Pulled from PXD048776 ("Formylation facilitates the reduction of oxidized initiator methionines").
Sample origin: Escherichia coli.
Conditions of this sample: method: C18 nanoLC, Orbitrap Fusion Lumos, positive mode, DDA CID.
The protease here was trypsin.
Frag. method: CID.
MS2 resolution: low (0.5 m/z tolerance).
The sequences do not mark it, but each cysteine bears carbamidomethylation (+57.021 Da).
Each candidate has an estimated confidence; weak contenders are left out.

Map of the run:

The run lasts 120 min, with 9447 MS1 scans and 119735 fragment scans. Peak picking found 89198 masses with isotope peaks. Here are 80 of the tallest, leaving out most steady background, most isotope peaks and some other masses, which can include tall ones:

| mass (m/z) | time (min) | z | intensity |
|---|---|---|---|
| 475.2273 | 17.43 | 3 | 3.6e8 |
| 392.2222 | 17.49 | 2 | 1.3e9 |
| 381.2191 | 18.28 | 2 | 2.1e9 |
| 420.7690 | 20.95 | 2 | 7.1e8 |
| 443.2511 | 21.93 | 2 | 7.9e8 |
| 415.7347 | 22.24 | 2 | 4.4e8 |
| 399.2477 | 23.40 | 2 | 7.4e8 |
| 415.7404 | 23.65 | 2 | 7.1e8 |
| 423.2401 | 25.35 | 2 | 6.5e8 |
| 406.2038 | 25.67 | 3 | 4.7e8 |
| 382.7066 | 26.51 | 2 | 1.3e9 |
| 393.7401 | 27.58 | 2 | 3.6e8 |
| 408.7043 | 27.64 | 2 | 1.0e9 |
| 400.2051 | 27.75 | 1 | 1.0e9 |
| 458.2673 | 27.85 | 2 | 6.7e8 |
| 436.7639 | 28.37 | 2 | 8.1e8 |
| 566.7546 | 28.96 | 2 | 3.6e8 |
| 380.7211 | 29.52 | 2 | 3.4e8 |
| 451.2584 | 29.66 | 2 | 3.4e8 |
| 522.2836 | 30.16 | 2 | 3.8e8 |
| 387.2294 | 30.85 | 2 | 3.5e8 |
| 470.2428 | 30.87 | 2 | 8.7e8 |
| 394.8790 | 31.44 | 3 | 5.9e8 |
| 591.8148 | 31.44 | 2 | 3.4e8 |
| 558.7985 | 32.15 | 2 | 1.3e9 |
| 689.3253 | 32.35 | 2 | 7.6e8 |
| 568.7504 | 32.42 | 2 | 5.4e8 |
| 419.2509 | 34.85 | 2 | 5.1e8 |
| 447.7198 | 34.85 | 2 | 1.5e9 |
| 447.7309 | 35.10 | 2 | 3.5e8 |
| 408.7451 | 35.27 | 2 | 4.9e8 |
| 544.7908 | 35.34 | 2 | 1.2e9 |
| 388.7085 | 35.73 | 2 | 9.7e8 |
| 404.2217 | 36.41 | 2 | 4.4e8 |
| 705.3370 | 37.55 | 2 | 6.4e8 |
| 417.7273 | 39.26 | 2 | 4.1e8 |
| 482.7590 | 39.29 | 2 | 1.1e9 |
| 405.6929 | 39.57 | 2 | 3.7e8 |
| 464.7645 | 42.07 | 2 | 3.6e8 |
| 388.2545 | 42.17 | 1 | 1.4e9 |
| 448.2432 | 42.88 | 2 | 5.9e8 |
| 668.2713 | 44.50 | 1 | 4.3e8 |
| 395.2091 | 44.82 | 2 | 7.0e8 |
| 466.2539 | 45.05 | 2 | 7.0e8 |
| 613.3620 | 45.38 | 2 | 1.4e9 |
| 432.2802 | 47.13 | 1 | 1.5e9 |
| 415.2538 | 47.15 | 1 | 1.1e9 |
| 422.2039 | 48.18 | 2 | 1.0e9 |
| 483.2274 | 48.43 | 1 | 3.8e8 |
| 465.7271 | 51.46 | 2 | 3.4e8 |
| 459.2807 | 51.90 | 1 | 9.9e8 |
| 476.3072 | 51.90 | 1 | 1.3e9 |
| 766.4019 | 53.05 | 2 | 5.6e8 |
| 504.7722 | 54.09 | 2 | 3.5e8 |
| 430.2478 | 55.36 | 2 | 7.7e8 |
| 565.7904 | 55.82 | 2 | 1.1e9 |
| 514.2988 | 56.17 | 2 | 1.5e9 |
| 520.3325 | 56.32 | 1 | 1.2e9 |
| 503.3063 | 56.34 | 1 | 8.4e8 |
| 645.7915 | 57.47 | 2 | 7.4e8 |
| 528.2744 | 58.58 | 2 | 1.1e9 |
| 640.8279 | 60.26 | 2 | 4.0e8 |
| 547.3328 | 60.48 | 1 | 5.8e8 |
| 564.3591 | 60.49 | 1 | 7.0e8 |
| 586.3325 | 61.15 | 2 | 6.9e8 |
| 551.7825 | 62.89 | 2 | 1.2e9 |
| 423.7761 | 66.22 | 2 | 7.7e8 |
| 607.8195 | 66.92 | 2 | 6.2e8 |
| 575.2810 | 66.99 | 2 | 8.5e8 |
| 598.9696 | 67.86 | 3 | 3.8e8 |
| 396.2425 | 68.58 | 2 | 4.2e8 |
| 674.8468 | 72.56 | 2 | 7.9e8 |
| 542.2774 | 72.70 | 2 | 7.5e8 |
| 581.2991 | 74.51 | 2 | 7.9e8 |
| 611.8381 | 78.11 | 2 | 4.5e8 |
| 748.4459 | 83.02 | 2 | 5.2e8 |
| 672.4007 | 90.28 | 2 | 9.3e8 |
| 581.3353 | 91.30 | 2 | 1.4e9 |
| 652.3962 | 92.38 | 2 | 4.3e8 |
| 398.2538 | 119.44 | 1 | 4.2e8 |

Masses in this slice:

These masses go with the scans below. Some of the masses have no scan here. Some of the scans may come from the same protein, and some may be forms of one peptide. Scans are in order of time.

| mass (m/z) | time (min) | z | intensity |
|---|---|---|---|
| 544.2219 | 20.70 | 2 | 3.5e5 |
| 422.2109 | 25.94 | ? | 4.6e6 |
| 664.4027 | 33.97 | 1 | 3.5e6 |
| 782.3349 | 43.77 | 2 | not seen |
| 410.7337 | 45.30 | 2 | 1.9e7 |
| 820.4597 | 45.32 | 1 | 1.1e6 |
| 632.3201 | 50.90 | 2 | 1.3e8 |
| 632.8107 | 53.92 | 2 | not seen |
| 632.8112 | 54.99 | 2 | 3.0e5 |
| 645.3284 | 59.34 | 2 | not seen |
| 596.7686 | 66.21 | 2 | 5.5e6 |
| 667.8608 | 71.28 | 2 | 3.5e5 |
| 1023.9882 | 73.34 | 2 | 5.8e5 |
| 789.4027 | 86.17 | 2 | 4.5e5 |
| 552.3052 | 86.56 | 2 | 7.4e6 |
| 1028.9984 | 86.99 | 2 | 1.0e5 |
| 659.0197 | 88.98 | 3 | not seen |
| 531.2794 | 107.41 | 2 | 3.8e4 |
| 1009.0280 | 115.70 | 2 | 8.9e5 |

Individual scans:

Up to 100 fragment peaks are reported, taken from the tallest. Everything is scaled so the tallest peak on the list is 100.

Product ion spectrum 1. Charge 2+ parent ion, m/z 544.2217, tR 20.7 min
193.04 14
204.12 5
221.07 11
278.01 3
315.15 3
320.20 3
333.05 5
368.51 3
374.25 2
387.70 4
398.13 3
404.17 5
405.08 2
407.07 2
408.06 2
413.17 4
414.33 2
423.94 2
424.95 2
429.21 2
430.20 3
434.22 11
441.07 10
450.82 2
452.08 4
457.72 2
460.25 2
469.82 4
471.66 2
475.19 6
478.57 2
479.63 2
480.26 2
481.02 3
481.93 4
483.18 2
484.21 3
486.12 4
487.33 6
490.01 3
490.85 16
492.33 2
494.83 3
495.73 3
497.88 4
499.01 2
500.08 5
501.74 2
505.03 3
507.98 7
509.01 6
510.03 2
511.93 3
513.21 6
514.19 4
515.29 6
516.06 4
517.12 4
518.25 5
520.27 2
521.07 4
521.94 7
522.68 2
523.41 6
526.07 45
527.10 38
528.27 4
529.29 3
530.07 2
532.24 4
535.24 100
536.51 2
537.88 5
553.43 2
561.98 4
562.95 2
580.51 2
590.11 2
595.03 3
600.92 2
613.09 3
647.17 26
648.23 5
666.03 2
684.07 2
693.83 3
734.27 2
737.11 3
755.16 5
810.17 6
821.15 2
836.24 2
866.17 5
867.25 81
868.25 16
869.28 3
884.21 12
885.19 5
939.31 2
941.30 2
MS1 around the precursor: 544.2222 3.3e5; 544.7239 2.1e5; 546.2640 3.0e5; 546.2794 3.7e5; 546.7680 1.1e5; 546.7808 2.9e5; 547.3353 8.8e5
Suggested sequence: GYGM(+31.99)GDAAEGK - 0.90
Source protein: Pyruvate dehydrogenase E1 component (aceE, P0AFG9)
Assigned peaks: 204.12: y2; 333.05: y3; 404.17: y4; 475.19: y5; 590.11: y6; 647.17: y7; 810.17: y8; 867.25: y9; 434.22: y9++; 221.07: b2; 278.01: b3; 441.07: b4; 613.09: b6; 755.16: b8; 884.21: b9; 941.30: b10; 866.17: b9-H2O; 193.04: a2; 535.24: precursor-H2O++; 648.23: y7 13C; 868.25: y9 13C; 885.19: b9 13C

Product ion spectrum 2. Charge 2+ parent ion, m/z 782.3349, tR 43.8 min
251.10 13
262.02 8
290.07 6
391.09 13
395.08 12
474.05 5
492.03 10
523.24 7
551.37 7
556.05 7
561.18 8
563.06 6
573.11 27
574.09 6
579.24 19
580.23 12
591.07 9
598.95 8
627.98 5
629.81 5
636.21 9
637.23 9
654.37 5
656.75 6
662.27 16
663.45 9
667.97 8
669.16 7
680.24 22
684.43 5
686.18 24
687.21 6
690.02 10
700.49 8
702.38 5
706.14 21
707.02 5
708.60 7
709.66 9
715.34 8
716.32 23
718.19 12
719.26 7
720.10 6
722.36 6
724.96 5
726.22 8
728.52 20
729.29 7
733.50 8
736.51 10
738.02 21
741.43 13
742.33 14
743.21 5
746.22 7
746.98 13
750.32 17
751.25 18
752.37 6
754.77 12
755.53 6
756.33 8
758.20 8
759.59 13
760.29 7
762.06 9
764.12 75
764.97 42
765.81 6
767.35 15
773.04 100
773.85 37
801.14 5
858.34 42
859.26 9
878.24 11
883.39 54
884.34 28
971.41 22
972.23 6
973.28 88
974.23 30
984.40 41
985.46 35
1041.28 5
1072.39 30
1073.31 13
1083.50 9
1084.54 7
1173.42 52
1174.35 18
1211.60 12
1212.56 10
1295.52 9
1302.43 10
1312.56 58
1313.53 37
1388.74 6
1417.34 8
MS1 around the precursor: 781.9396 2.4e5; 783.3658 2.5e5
Suggested sequence: M(+15.99)NETVDGDYQTFK - 0.99
Source protein: Pyruvate dehydrogenase E1 component (aceE, P0AFG9)
Assigned peaks: 395.08: y3; 523.24: y4; 686.18: y5; 858.34: y7; 973.28: y8; 1072.39: y9; 1173.42: y10; 1302.43: y11; 262.02: b2; 391.09: b3; 492.03: b4; 591.07: b5; 706.14: b6; 878.24: b8; 1041.28: b9; 1417.34: b12; 474.05: b4-H2O; 573.11: b5-H2O; 746.22: b7-NH3; 563.06: a5; 773.04: precursor-H2O++; 687.21: y5 13C; 707.02: b6 13C; 859.26: y7 13C; 974.23: y8 13C; 1073.31: y9 13C; 1174.35: y10 13C

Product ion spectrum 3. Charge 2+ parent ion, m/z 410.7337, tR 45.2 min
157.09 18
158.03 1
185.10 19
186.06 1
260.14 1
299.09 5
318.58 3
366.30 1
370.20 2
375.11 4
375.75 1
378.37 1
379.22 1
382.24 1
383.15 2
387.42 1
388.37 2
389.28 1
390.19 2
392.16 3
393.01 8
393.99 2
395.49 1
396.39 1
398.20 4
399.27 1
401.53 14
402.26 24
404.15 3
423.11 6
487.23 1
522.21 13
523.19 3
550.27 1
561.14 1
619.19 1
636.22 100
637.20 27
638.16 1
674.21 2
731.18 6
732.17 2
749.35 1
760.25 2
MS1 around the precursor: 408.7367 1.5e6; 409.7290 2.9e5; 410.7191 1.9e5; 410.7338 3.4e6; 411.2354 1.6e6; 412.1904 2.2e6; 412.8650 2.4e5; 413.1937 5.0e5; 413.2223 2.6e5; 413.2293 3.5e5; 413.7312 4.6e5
Suggested sequence: ALNVM(+31.99)LK - 0.90
Source protein: Pyruvate dehydrogenase E1 component (aceE, P0AFG9)
Assigned peaks: 423.11: y3; 522.21: y4; 636.22: y5; 318.58: y5++; 375.11: y6++; 185.10: b2; 299.09: b3; 398.20: b4; 157.09: a2; 370.20: a4; 401.53: precursor-H2O++; 399.27: b4 13C; 523.19: y4 13C; 637.20: y5 13C

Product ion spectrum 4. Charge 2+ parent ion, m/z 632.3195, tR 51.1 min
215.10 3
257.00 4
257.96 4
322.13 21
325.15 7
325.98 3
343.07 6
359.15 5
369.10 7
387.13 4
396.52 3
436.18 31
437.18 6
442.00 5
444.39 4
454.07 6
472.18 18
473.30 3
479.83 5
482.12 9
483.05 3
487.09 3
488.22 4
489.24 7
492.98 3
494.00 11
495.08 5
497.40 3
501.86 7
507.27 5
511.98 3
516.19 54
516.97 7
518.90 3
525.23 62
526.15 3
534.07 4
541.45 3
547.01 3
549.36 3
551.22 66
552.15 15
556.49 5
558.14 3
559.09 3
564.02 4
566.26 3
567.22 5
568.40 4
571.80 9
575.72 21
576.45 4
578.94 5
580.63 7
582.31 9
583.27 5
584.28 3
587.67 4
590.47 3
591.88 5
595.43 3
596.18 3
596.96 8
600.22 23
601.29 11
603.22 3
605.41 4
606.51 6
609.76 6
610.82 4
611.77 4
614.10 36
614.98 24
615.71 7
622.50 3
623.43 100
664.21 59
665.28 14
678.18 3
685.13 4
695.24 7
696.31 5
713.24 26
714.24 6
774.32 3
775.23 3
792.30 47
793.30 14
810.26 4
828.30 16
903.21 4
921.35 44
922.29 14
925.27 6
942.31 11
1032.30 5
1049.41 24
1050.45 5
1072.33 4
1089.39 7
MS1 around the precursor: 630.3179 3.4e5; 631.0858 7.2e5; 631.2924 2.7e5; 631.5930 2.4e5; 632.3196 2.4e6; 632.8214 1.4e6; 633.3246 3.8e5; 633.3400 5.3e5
Suggested sequence: LTQEQLDNFR - 0.99
Source protein: Pyruvate dehydrogenase E1 component (aceE, P0AFG9)
Assigned peaks: 322.13: y2; 436.18: y3; 551.22: y4; 664.21: y5; 792.30: y6; 921.35: y7; 1049.41: y8; 525.23: y8++; 575.72: y9++; 215.10: b2; 343.07: b3; 472.18: b4; 600.22: b5; 713.24: b6; 828.30: b7; 942.31: b8; 1089.39: b9; 774.32: y6-H2O; 516.19: y8-H2O++; 325.15: b3-H2O; 454.07: b4-H2O; 582.31: b5-H2O; 695.24: b6-H2O; 810.26: b7-H2O; 623.43: precursor-H2O++; 437.18: y3 13C; 473.30: b4 13C; 552.15: y4 13C; 601.29: b5 13C; 665.28: y5 13C; 714.24: b6 13C; 793.30: y6 13C; 922.29: y7 13C; 1050.45: y8 13C

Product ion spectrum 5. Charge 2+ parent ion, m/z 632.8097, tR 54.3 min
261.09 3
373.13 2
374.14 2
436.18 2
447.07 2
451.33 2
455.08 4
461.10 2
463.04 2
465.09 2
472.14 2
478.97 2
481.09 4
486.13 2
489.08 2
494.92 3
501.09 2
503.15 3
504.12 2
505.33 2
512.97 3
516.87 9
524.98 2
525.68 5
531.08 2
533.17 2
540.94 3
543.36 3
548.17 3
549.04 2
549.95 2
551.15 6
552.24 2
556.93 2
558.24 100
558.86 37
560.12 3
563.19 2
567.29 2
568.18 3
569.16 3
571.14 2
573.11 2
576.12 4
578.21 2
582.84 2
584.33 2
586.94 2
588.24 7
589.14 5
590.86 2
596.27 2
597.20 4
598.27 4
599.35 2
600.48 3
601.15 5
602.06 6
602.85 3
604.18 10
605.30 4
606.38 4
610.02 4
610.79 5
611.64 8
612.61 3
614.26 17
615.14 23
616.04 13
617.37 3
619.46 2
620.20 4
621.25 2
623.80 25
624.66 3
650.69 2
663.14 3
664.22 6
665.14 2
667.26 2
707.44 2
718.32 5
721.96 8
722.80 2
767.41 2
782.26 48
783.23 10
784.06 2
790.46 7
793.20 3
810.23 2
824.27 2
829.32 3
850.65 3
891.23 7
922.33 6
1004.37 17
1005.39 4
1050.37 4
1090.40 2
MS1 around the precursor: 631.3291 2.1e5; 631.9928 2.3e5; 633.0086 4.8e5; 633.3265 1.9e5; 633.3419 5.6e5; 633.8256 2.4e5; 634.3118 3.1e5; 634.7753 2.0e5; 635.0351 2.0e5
Against scan 4, this peptide measures about 0.98 Da heavier. Recurring here: scan 4's b4, y3, y4 and y5.
Suggested sequence: LTQEQ(+0.98)LDNFR - 0.80
Source protein: Pyruvate dehydrogenase E1 component (aceE, P0AFG9), if the peptide is right
Assigned peaks: 436.18: y3; 551.15: y4; 664.22: y5; 793.20: y6; 922.33: y7; 1050.37: y8; 472.14: b4; 601.15: b5; 829.32: b7; 533.17: y4-H2O; 516.87: y8-H2O++; 455.08: b4-NH3; 623.80: precursor-H2O++; 552.24: y4 13C; 665.14: y5 13C

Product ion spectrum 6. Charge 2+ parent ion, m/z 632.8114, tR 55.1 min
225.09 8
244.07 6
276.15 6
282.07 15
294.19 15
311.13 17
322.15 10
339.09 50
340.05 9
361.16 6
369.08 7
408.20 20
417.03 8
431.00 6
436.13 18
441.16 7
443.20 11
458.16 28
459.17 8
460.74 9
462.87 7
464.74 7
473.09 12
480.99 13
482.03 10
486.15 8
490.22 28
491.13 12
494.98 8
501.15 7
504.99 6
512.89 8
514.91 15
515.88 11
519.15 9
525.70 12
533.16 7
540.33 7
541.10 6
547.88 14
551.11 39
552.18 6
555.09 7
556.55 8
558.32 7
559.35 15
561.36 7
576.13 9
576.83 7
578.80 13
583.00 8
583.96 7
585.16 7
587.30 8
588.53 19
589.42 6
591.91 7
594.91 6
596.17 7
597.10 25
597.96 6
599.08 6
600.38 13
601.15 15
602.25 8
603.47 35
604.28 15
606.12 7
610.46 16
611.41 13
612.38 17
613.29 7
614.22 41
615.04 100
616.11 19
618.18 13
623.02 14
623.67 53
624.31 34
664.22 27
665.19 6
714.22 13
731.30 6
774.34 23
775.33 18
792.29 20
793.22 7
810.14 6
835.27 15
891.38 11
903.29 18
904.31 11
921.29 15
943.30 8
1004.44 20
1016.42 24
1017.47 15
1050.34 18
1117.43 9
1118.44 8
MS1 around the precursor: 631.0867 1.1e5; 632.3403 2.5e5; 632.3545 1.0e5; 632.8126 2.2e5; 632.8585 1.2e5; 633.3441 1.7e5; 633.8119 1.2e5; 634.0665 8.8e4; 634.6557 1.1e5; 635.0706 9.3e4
Relative to scan 4, the neutral mass is about 0.98 Da heavier. Shared peaks include that scan's y2, y3, y4, y5, y6, y7, y8++ and y9++.
Suggested sequence: LTQ(+0.98)EQLDNFR - 0.99
Source protein: Pyruvate dehydrogenase E1 component (aceE, P0AFG9)
Assigned peaks: 322.15: y2; 436.13: y3; 551.11: y4; 664.22: y5; 792.29: y6; 921.29: y7; 1050.34: y8; 525.70: y8++; 576.13: y9++; 473.09: b4; 601.15: b5; 714.22: b6; 943.30: b8; 533.16: y4-H2O; 903.29: y7-H2O; 623.67: precursor-H2O++; 552.18: y4 13C; 602.25: b5 13C; 665.19: y5 13C; 793.22: y6 13C

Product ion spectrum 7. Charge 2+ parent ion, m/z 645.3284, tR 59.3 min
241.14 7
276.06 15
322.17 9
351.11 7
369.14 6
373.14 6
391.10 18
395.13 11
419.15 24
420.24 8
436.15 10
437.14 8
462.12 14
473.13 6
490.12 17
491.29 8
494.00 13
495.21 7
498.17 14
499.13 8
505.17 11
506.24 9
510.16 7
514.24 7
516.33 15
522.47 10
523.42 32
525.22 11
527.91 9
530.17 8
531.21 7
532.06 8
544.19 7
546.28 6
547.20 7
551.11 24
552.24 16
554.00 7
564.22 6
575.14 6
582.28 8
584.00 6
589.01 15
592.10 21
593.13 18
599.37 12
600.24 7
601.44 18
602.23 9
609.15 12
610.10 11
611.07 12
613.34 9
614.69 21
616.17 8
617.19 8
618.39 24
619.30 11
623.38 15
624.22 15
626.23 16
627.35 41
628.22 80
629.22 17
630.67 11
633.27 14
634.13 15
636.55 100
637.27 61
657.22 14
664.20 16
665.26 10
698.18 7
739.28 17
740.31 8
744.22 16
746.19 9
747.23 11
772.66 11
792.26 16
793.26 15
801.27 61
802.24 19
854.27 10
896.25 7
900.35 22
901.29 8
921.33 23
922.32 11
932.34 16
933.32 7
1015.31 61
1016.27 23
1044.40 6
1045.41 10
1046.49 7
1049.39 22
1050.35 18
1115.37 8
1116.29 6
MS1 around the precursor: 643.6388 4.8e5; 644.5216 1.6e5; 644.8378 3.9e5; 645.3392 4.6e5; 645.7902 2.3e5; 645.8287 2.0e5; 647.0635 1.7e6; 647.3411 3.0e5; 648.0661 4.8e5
Relative to scan 4, this peptide measures about 26.02 Da heavier. Recurring here: that scan's y2, y3, y4, y5, y6, y7, y8 and y8++. Shifted by that mass: scan 4's b2 to 241.14, b3 to 369.14, b4 to 498.17, b5 to 626.23, b6 to 739.28.
Suggested sequence: (+26.02)-LTQEQLDNFR - 0.80
Source protein: Pyruvate dehydrogenase E1 component (aceE, P0AFG9), if the peptide is right
Assigned peaks: 322.17: y2; 436.15: y3; 551.11: y4; 664.20: y5; 792.26: y6; 921.33: y7; 1049.39: y8; 525.22: y8++; 241.14: b2; 369.14: b3; 498.17: b4; 626.23: b5; 739.28: b6; 854.27: b7; 1115.37: b9; 419.15: y3-NH3; 351.11: b3-H2O; 609.15: b5-NH3; 636.55: precursor-H2O++; 637.27: precursor-NH3++; 420.24: y3-NH3 13C; 740.31: b6 13C; 922.32: y7 13C; 1050.35: y8 13C; 1116.29: b9 13C

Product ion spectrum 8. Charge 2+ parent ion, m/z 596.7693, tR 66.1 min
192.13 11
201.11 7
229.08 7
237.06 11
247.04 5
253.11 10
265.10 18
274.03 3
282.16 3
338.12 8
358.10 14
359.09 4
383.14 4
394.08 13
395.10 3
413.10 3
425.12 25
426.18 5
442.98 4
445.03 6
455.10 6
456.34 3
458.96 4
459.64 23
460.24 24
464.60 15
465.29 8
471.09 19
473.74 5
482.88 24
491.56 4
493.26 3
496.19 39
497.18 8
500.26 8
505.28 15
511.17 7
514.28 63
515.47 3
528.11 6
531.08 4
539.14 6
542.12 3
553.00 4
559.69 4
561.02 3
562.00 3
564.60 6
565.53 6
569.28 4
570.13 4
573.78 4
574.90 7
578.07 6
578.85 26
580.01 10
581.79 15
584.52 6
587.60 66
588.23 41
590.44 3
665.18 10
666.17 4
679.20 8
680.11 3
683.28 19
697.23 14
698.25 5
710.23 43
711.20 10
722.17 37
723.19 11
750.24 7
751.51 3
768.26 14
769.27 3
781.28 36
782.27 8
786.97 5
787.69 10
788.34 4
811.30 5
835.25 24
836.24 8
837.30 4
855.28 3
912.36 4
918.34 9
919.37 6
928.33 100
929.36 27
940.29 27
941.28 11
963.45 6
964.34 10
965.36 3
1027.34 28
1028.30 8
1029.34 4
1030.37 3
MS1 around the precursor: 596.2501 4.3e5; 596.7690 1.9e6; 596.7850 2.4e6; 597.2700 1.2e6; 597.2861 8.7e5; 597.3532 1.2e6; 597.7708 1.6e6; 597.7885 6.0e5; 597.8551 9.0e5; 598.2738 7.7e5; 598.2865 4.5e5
Suggested sequence: DLELGGHM(+15.99)ASF - 0.75; else DLELGGH(+15.99)MASF - 0.20
Localization is not certain.
Source protein: Pyruvate dehydrogenase E1 component (aceE, P0AFG9)
Assigned peaks, taking the likeliest candidate: 253.11: y2; 665.18: y6; 722.17: y7; 835.25: y8; 964.34: y9; 482.88: y9++; 229.08: b2; 358.10: b3; 528.11: b5; 940.29: b9; 1027.34: b10; 514.28: b10++; 201.11: a2; 912.36: a9; 471.09: y4 or b4; 587.60: precursor-H2O++; 359.09: b3 13C; 666.17: y6 13C; 723.19: y7 13C; 836.24: y8 13C; 941.28: b9 13C; 965.36: y9 13C; 1028.30: b10 13C

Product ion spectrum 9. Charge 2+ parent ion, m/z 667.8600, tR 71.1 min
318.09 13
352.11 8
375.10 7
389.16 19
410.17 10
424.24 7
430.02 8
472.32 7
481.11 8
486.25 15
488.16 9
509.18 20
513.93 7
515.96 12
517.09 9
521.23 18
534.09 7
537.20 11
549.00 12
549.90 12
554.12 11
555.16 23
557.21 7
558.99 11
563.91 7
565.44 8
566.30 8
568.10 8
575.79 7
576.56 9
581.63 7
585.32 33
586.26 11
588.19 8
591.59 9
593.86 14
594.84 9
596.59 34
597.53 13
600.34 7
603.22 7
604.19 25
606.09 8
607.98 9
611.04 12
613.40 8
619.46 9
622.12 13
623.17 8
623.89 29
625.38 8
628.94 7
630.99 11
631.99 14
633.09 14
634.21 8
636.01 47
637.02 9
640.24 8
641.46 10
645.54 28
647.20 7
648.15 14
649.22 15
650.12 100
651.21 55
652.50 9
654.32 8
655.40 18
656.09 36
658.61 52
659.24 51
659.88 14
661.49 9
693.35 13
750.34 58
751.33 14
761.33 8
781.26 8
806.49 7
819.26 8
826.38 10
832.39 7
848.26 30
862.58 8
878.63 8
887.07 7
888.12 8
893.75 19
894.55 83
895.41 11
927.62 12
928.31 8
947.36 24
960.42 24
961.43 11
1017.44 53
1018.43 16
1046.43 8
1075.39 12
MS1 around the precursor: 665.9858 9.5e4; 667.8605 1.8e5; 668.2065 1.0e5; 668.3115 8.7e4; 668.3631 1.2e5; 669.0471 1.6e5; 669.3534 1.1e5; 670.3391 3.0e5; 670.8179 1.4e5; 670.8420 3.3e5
Suggested sequence: M(+15.99)GLGPIGAIYQAK - 0.99
Source protein: Pyruvate dehydrogenase E1 component (aceE, P0AFG9)
Assigned peaks: 509.18: y4; 693.35: y6; 750.34: y7; 960.42: y9; 1017.44: y10; 318.09: b3; 375.10: b4; 585.32: b6; 826.38: b9; 658.61: precursor-H2O++; 586.26: b6 13C; 751.33: y7 13C; 961.43: y9 13C; 1018.43: y10 13C

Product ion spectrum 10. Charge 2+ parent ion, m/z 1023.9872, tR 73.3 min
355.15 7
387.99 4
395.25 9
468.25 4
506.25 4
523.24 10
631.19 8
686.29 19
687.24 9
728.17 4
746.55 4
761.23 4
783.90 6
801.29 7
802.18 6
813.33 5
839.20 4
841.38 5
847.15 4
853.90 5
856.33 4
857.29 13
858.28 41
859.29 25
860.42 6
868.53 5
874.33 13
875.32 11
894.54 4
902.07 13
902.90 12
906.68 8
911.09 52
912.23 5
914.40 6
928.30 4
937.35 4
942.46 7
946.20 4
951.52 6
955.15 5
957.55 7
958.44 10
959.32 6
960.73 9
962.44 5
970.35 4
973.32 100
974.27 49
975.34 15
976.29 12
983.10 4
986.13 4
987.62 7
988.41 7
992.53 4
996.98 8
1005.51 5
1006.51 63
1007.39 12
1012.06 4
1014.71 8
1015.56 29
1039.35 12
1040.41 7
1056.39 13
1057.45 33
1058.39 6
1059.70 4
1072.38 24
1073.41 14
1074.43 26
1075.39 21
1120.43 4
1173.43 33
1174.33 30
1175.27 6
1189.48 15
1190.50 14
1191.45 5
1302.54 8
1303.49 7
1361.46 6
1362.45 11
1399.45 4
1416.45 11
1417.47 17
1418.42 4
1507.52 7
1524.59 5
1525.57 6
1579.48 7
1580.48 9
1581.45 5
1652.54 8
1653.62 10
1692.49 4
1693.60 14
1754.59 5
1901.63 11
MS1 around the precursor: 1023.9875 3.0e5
Compared with scan 2, this peptide measures about 483.30 Da heavier. Shared peaks include scan 2's y3, y4, y5, y7, y8, y9, y10 and y11. Moved by the same mass: that scan's b3 to 874.33 (b7 here), b5 to 1074.43 (b9 here), b6 to 1189.48 (b10 here), b8 to 1361.46 (b12 here), b9 to 1524.59 (b13 here).
Suggested sequence: LIQLM(+31.99)NETVDGDYQTFK - 0.90
Source protein: Pyruvate dehydrogenase E1 component (aceE, P0AFG9)
Assigned peaks: 395.25: y3; 523.24: y4; 686.29: y5; 801.29: y6; 858.28: y7; 973.32: y8; 1072.38: y9; 1173.43: y10; 1302.54: y11; 1416.45: y12; 1579.48: y13; 911.09: y15++; 355.15: b3; 468.25: b4; 631.19: b5; 874.33: b7; 1074.43: b9; 1189.48: b10; 1361.46: b12; 1524.59: b13; 1652.54: b14; 506.25: y4-NH3; 1399.45: y12-NH3; 728.17: b6-NH3; 856.33: b7-H2O; 857.29: b7-NH3; 1056.39: b9-H2O; 1057.45: b9-NH3; 1507.52: b13-NH3; 958.44: b8-NH3 or y16-H2O++; 687.24: y5 13C; 859.29: y7 13C; 974.27: y8 13C; 1058.39: b9-NH3 13C; 1073.41: y9 13C; 1075.39: b9 13C; 1174.33: y10 13C; 1303.49: y11 13C; 1580.48: y13 13C

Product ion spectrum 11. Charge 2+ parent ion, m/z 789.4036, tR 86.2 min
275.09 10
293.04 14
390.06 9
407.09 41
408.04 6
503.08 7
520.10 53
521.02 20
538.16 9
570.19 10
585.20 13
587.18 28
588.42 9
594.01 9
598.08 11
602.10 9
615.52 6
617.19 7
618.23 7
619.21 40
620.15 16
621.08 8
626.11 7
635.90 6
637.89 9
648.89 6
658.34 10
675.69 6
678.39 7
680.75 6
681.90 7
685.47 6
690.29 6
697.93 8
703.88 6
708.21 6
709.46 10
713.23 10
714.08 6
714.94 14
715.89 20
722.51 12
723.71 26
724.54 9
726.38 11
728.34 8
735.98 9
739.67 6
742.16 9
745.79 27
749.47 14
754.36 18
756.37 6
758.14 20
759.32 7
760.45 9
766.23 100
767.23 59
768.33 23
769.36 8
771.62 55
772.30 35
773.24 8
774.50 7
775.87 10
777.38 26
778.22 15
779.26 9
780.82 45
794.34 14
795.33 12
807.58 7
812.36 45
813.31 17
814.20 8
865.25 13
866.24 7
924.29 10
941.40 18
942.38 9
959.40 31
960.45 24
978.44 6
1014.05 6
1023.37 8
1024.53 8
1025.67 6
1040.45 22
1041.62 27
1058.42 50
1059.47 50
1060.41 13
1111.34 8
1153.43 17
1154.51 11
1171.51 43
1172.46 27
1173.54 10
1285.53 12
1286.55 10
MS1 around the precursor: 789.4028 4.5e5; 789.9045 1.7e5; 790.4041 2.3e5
Suggested sequence: EKLDNLVFVINCN - 0.99
Source protein: Pyruvate dehydrogenase E1 component (aceE, P0AFG9)
Assigned peaks: 293.04: y2; 407.09: y3; 520.10: y4; 619.21: y5; 766.23: y6; 865.25: y7; 978.44: y8; 713.23: b6; 812.36: b7; 959.40: b8; 1058.42: b9; 1171.51: b10; 1285.53: b11; 503.08: y4-NH3; 794.34: b7-H2O; 941.40: b8-H2O; 1040.45: b9-H2O; 408.04: y3 13C; 521.02: y4 13C; 620.15: y5 13C; 767.23: y6 13C; 813.31: b7 13C; 866.24: y7 13C; 960.45: b8 13C; 1172.46: b10 13C; 1286.55: b11 13C

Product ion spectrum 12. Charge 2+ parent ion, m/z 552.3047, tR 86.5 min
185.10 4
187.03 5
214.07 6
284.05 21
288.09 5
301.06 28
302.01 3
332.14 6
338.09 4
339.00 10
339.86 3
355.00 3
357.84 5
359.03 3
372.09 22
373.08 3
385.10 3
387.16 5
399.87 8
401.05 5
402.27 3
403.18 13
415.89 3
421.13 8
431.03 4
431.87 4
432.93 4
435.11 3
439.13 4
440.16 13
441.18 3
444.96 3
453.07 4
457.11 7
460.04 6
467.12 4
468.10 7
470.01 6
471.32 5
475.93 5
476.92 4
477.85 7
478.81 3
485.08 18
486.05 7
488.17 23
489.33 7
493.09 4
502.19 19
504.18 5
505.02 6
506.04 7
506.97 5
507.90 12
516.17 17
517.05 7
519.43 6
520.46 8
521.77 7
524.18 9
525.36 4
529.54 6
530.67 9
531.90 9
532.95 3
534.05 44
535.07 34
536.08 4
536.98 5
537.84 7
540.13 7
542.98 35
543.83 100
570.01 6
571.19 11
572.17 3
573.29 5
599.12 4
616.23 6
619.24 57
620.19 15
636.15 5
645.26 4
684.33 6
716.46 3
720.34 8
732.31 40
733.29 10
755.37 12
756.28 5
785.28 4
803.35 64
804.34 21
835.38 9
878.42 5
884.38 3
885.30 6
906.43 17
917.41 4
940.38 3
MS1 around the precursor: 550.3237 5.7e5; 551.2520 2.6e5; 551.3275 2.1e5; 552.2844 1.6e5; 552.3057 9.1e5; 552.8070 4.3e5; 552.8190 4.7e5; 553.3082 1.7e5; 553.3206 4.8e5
Suggested sequence: WNAIMTVLR - 0.99
Source protein: Pyruvate dehydrogenase E1 component (aceE, P0AFG9)
Assigned peaks: 288.09: y2; 387.16: y3; 488.17: y4; 619.24: y5; 732.31: y6; 803.35: y7; 917.41: y8; 301.06: b2; 372.09: b3; 485.08: b4; 616.23: b5; 284.05: b2-NH3; 355.00: b3-NH3; 467.12: b4-H2O; 468.10: b4-NH3; 599.12: b5-NH3; 542.98: precursor-H2O++; 373.08: b3 13C; 486.05: b4 13C; 489.33: y4 13C; 620.19: y5 13C; 733.29: y6 13C; 804.34: y7 13C

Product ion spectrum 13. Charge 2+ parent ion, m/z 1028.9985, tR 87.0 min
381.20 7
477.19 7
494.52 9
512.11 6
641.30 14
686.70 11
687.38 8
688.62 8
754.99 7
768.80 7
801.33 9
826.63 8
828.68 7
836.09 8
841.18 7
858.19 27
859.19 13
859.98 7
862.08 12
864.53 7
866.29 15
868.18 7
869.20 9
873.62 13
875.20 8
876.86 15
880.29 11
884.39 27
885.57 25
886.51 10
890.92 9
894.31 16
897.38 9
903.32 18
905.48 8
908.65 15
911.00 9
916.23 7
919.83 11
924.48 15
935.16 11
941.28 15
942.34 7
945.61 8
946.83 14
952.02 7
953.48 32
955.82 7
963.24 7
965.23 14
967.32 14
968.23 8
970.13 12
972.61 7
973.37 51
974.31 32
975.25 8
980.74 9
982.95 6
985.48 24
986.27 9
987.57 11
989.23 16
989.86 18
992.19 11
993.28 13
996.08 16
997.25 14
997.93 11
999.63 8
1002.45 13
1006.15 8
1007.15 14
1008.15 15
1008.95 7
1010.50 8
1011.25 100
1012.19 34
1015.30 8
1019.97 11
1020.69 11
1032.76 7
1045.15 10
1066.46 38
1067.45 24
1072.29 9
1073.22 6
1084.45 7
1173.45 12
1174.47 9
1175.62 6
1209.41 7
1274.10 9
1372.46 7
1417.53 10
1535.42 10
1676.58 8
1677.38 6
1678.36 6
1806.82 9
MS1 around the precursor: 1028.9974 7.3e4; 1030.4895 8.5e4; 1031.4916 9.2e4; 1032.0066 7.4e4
Against scan 2, this peptide measures about 493.33 Da heavier. Shared peaks include that scan's y7, y8, y9 and y10. Moved by the same mass: that scan's b3 to 884.39 (b7 here), b4 to 985.48 (b8 here), b5 to 1084.45 (b9 here).
Suggested sequence: (+26.02)-LIQLM(+15.99)NETVDGDYQTFK - 0.85
Source protein: Pyruvate dehydrogenase E1 component (aceE, P0AFG9)
Assigned peaks: 801.33: y6; 858.19: y7; 973.37: y8; 1072.29: y9; 1173.45: y10; 1676.58: y14; 381.20: b3; 494.52: b4; 641.30: b5; 884.39: b7; 985.48: b8; 1084.45: b9; 841.18: y7-NH3; 477.19: b4-NH3; 866.29: b7-H2O; 967.32: b8-H2O; 1066.46: b9-H2O; 1019.97: precursor-H2O++; 859.19: y7 13C; 968.23: b8-H2O 13C; 974.31: y8 13C; 1073.22: y9 13C; 1174.47: y10 13C

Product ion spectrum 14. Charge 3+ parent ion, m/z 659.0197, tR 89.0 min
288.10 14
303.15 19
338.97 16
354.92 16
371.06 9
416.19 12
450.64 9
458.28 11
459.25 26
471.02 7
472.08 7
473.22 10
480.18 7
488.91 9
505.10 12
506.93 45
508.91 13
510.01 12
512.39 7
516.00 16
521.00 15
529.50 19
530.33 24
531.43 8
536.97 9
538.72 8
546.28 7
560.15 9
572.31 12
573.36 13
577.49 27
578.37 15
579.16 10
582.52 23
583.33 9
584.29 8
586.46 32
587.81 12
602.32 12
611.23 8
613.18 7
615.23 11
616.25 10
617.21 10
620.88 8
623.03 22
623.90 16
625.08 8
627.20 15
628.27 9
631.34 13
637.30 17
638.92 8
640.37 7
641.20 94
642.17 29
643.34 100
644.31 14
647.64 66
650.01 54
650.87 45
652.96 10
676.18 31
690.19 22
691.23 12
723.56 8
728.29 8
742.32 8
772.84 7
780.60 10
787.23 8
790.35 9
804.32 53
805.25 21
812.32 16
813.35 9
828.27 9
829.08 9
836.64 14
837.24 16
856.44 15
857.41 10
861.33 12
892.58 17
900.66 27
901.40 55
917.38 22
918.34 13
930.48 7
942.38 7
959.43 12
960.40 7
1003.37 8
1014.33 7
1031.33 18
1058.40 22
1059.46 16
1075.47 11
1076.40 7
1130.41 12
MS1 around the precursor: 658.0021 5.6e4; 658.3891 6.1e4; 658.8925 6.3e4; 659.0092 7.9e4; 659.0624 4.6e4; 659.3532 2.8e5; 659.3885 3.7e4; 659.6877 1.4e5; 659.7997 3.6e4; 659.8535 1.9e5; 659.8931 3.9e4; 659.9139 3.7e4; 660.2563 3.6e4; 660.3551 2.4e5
Relative to scan 11, the neutral mass is about 397.24 Da heavier. Shared peaks include scan 11's b7, b8 and b9. Shifted by that mass: that scan's y2 to 690.19 (y5 here), y3 to 804.32 (y6 here), y4 to 917.38 (y7 here).
Suggested sequence: EKLDNLVFVINCNLQR - 0.99
Source protein: Pyruvate dehydrogenase E1 component (aceE, P0AFG9)
Assigned peaks: 303.15: y2; 416.19: y3; 530.33: y4; 690.19: y5; 804.32: y6; 917.38: y7; 508.91: y8++; 582.52: y9++; 371.06: b3; 812.32: b7; 959.43: b8; 480.18: b8++; 1058.40: b9; 586.46: b10++; 643.34: b11++; 723.56: b12++; 780.60: b13++; 901.40: b15++; 787.23: y6-NH3; 942.38: b8-NH3; 531.43: y4 13C; 691.23: y5 13C; 805.25: y6 13C; 813.35: b7 13C; 918.34: y7 13C; 960.40: b8 13C; 1059.46: b9 13C

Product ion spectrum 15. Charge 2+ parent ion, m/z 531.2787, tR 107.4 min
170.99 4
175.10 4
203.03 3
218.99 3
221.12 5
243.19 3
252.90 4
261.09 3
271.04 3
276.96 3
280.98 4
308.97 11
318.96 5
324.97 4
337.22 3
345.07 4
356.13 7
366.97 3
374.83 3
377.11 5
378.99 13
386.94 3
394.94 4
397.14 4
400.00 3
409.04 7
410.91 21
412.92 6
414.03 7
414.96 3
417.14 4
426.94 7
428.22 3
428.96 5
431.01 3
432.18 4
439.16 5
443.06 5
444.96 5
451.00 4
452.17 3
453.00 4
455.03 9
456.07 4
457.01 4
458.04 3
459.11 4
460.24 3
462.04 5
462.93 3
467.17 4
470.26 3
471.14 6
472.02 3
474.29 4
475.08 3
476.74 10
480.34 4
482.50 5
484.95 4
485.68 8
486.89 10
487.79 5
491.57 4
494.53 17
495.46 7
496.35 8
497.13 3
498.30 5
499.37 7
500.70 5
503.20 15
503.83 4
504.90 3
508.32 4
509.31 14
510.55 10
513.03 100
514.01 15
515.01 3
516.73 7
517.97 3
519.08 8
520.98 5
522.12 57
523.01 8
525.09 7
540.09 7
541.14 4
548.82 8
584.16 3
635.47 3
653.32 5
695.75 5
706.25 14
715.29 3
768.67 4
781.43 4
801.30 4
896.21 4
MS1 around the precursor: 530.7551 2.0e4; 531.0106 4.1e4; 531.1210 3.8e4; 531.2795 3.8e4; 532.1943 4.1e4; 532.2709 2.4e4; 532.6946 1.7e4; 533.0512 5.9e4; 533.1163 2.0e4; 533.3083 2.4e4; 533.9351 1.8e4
Suggested sequence: LELPSLQDF - 0.65
Source protein: Pyruvate dehydrogenase E1 component (aceE, P0AFG9), if the peptide is right
Assigned peaks: 280.98: y2; 409.04: y3; 706.25: y6; 356.13: b3; 653.32: b6; 781.43: b7; 801.30: y7-H2O

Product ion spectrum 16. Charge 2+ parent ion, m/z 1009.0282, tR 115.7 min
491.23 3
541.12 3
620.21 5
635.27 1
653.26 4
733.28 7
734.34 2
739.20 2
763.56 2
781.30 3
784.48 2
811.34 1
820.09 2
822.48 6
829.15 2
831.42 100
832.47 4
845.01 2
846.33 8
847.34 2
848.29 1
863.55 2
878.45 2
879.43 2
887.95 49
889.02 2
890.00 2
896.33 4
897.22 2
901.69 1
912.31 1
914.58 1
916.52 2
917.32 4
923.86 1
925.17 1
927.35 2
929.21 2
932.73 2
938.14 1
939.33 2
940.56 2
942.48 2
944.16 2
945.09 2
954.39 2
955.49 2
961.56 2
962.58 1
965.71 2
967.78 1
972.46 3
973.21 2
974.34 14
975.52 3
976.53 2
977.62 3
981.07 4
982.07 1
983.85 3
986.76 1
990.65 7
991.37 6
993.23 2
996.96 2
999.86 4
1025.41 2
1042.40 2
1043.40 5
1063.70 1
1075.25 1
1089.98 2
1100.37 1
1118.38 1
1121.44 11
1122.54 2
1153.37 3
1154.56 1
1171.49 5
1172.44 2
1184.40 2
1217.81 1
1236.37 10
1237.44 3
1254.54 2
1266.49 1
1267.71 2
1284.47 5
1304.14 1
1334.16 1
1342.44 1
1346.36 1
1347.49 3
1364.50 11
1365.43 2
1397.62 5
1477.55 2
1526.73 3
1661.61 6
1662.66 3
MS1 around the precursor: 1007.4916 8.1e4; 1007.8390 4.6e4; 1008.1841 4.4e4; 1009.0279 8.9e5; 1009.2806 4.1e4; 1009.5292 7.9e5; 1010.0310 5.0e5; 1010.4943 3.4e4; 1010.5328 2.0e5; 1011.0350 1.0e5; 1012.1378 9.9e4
Suggested sequence: LELPSLQDFGALLEEQSK - 0.99
Source protein: Pyruvate dehydrogenase E1 component (aceE, P0AFG9)
Assigned peaks: 491.23: y4; 620.21: y5; 733.28: y6; 846.33: y7; 917.32: y8; 974.34: y9; 1121.44: y10; 1236.37: y11; 1364.50: y12; 1661.61: y15; 831.42: y15++; 887.95: y16++; 653.26: b6; 781.30: b7; 896.33: b8; 1043.40: b9; 1171.49: b11; 1284.47: b12; 1397.62: b13; 1526.73: b14; 1347.49: y12-NH3; 878.45: b8-H2O; 1153.37: b11-H2O; 999.86: precursor-H2O++; 734.34: y6 13C; 847.34: y7 13C; 897.22: b8 13C; 975.52: y9 13C; 1122.54: y10 13C; 1154.56: b11-H2O 13C; 1172.44: b11 13C; 1237.44: y11 13C; 1365.43: y12 13C; 1662.66: y15 13C

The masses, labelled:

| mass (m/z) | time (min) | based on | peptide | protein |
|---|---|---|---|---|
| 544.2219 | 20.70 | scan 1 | GYGM(+31.99)GDAAEGK | aceE |
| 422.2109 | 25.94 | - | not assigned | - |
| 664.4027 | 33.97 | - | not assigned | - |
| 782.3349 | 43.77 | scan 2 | M(+15.99)NETVDGDYQTFK | aceE |
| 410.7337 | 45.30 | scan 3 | ALNVM(+31.99)LK | aceE |
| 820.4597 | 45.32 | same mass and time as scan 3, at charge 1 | ALNVM(+31.99)LK | aceE |
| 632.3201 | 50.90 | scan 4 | LTQEQLDNFR | aceE |
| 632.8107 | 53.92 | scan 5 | LTQEQ(+0.98)LDNFR (uncertain) | aceE, if the peptide is right |
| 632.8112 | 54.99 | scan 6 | LTQ(+0.98)EQLDNFR | aceE |
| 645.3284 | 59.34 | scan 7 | (+26.02)-LTQEQLDNFR (uncertain) | aceE, if the peptide is right |
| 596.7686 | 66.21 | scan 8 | DLELGGHM(+15.99)ASF (site uncertain) | aceE |
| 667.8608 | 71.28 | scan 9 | M(+15.99)GLGPIGAIYQAK | aceE |
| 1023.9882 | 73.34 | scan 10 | LIQLM(+31.99)NETVDGDYQTFK | aceE |
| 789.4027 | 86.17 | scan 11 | EKLDNLVFVINCN | aceE |
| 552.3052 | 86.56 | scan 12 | WNAIMTVLR | aceE |
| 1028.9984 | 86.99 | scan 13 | (+26.02)-LIQLM(+15.99)NETVDGDYQTFK | aceE |
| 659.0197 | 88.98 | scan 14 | EKLDNLVFVINCNLQR | aceE |
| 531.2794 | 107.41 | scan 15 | LELPSLQDF (uncertain) | aceE, if the peptide is right |
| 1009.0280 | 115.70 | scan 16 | LELPSLQDFGALLEEQSK | aceE |

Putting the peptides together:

- Scans 1, 2, 3, 4, 6, 8, 9, 10, 11, 12, 13, 14 and 16: 11 peptides of Pyruvate dehydrogenase E1 component (aceE, P0AFG9). These scans cover residues 88-96, 101-111, 158-167, 195-207, 249-264, 311-327, 394-404, 474-491 and 502-508 of its 887 residues. Scans 5, 7 and 15 may belong here too.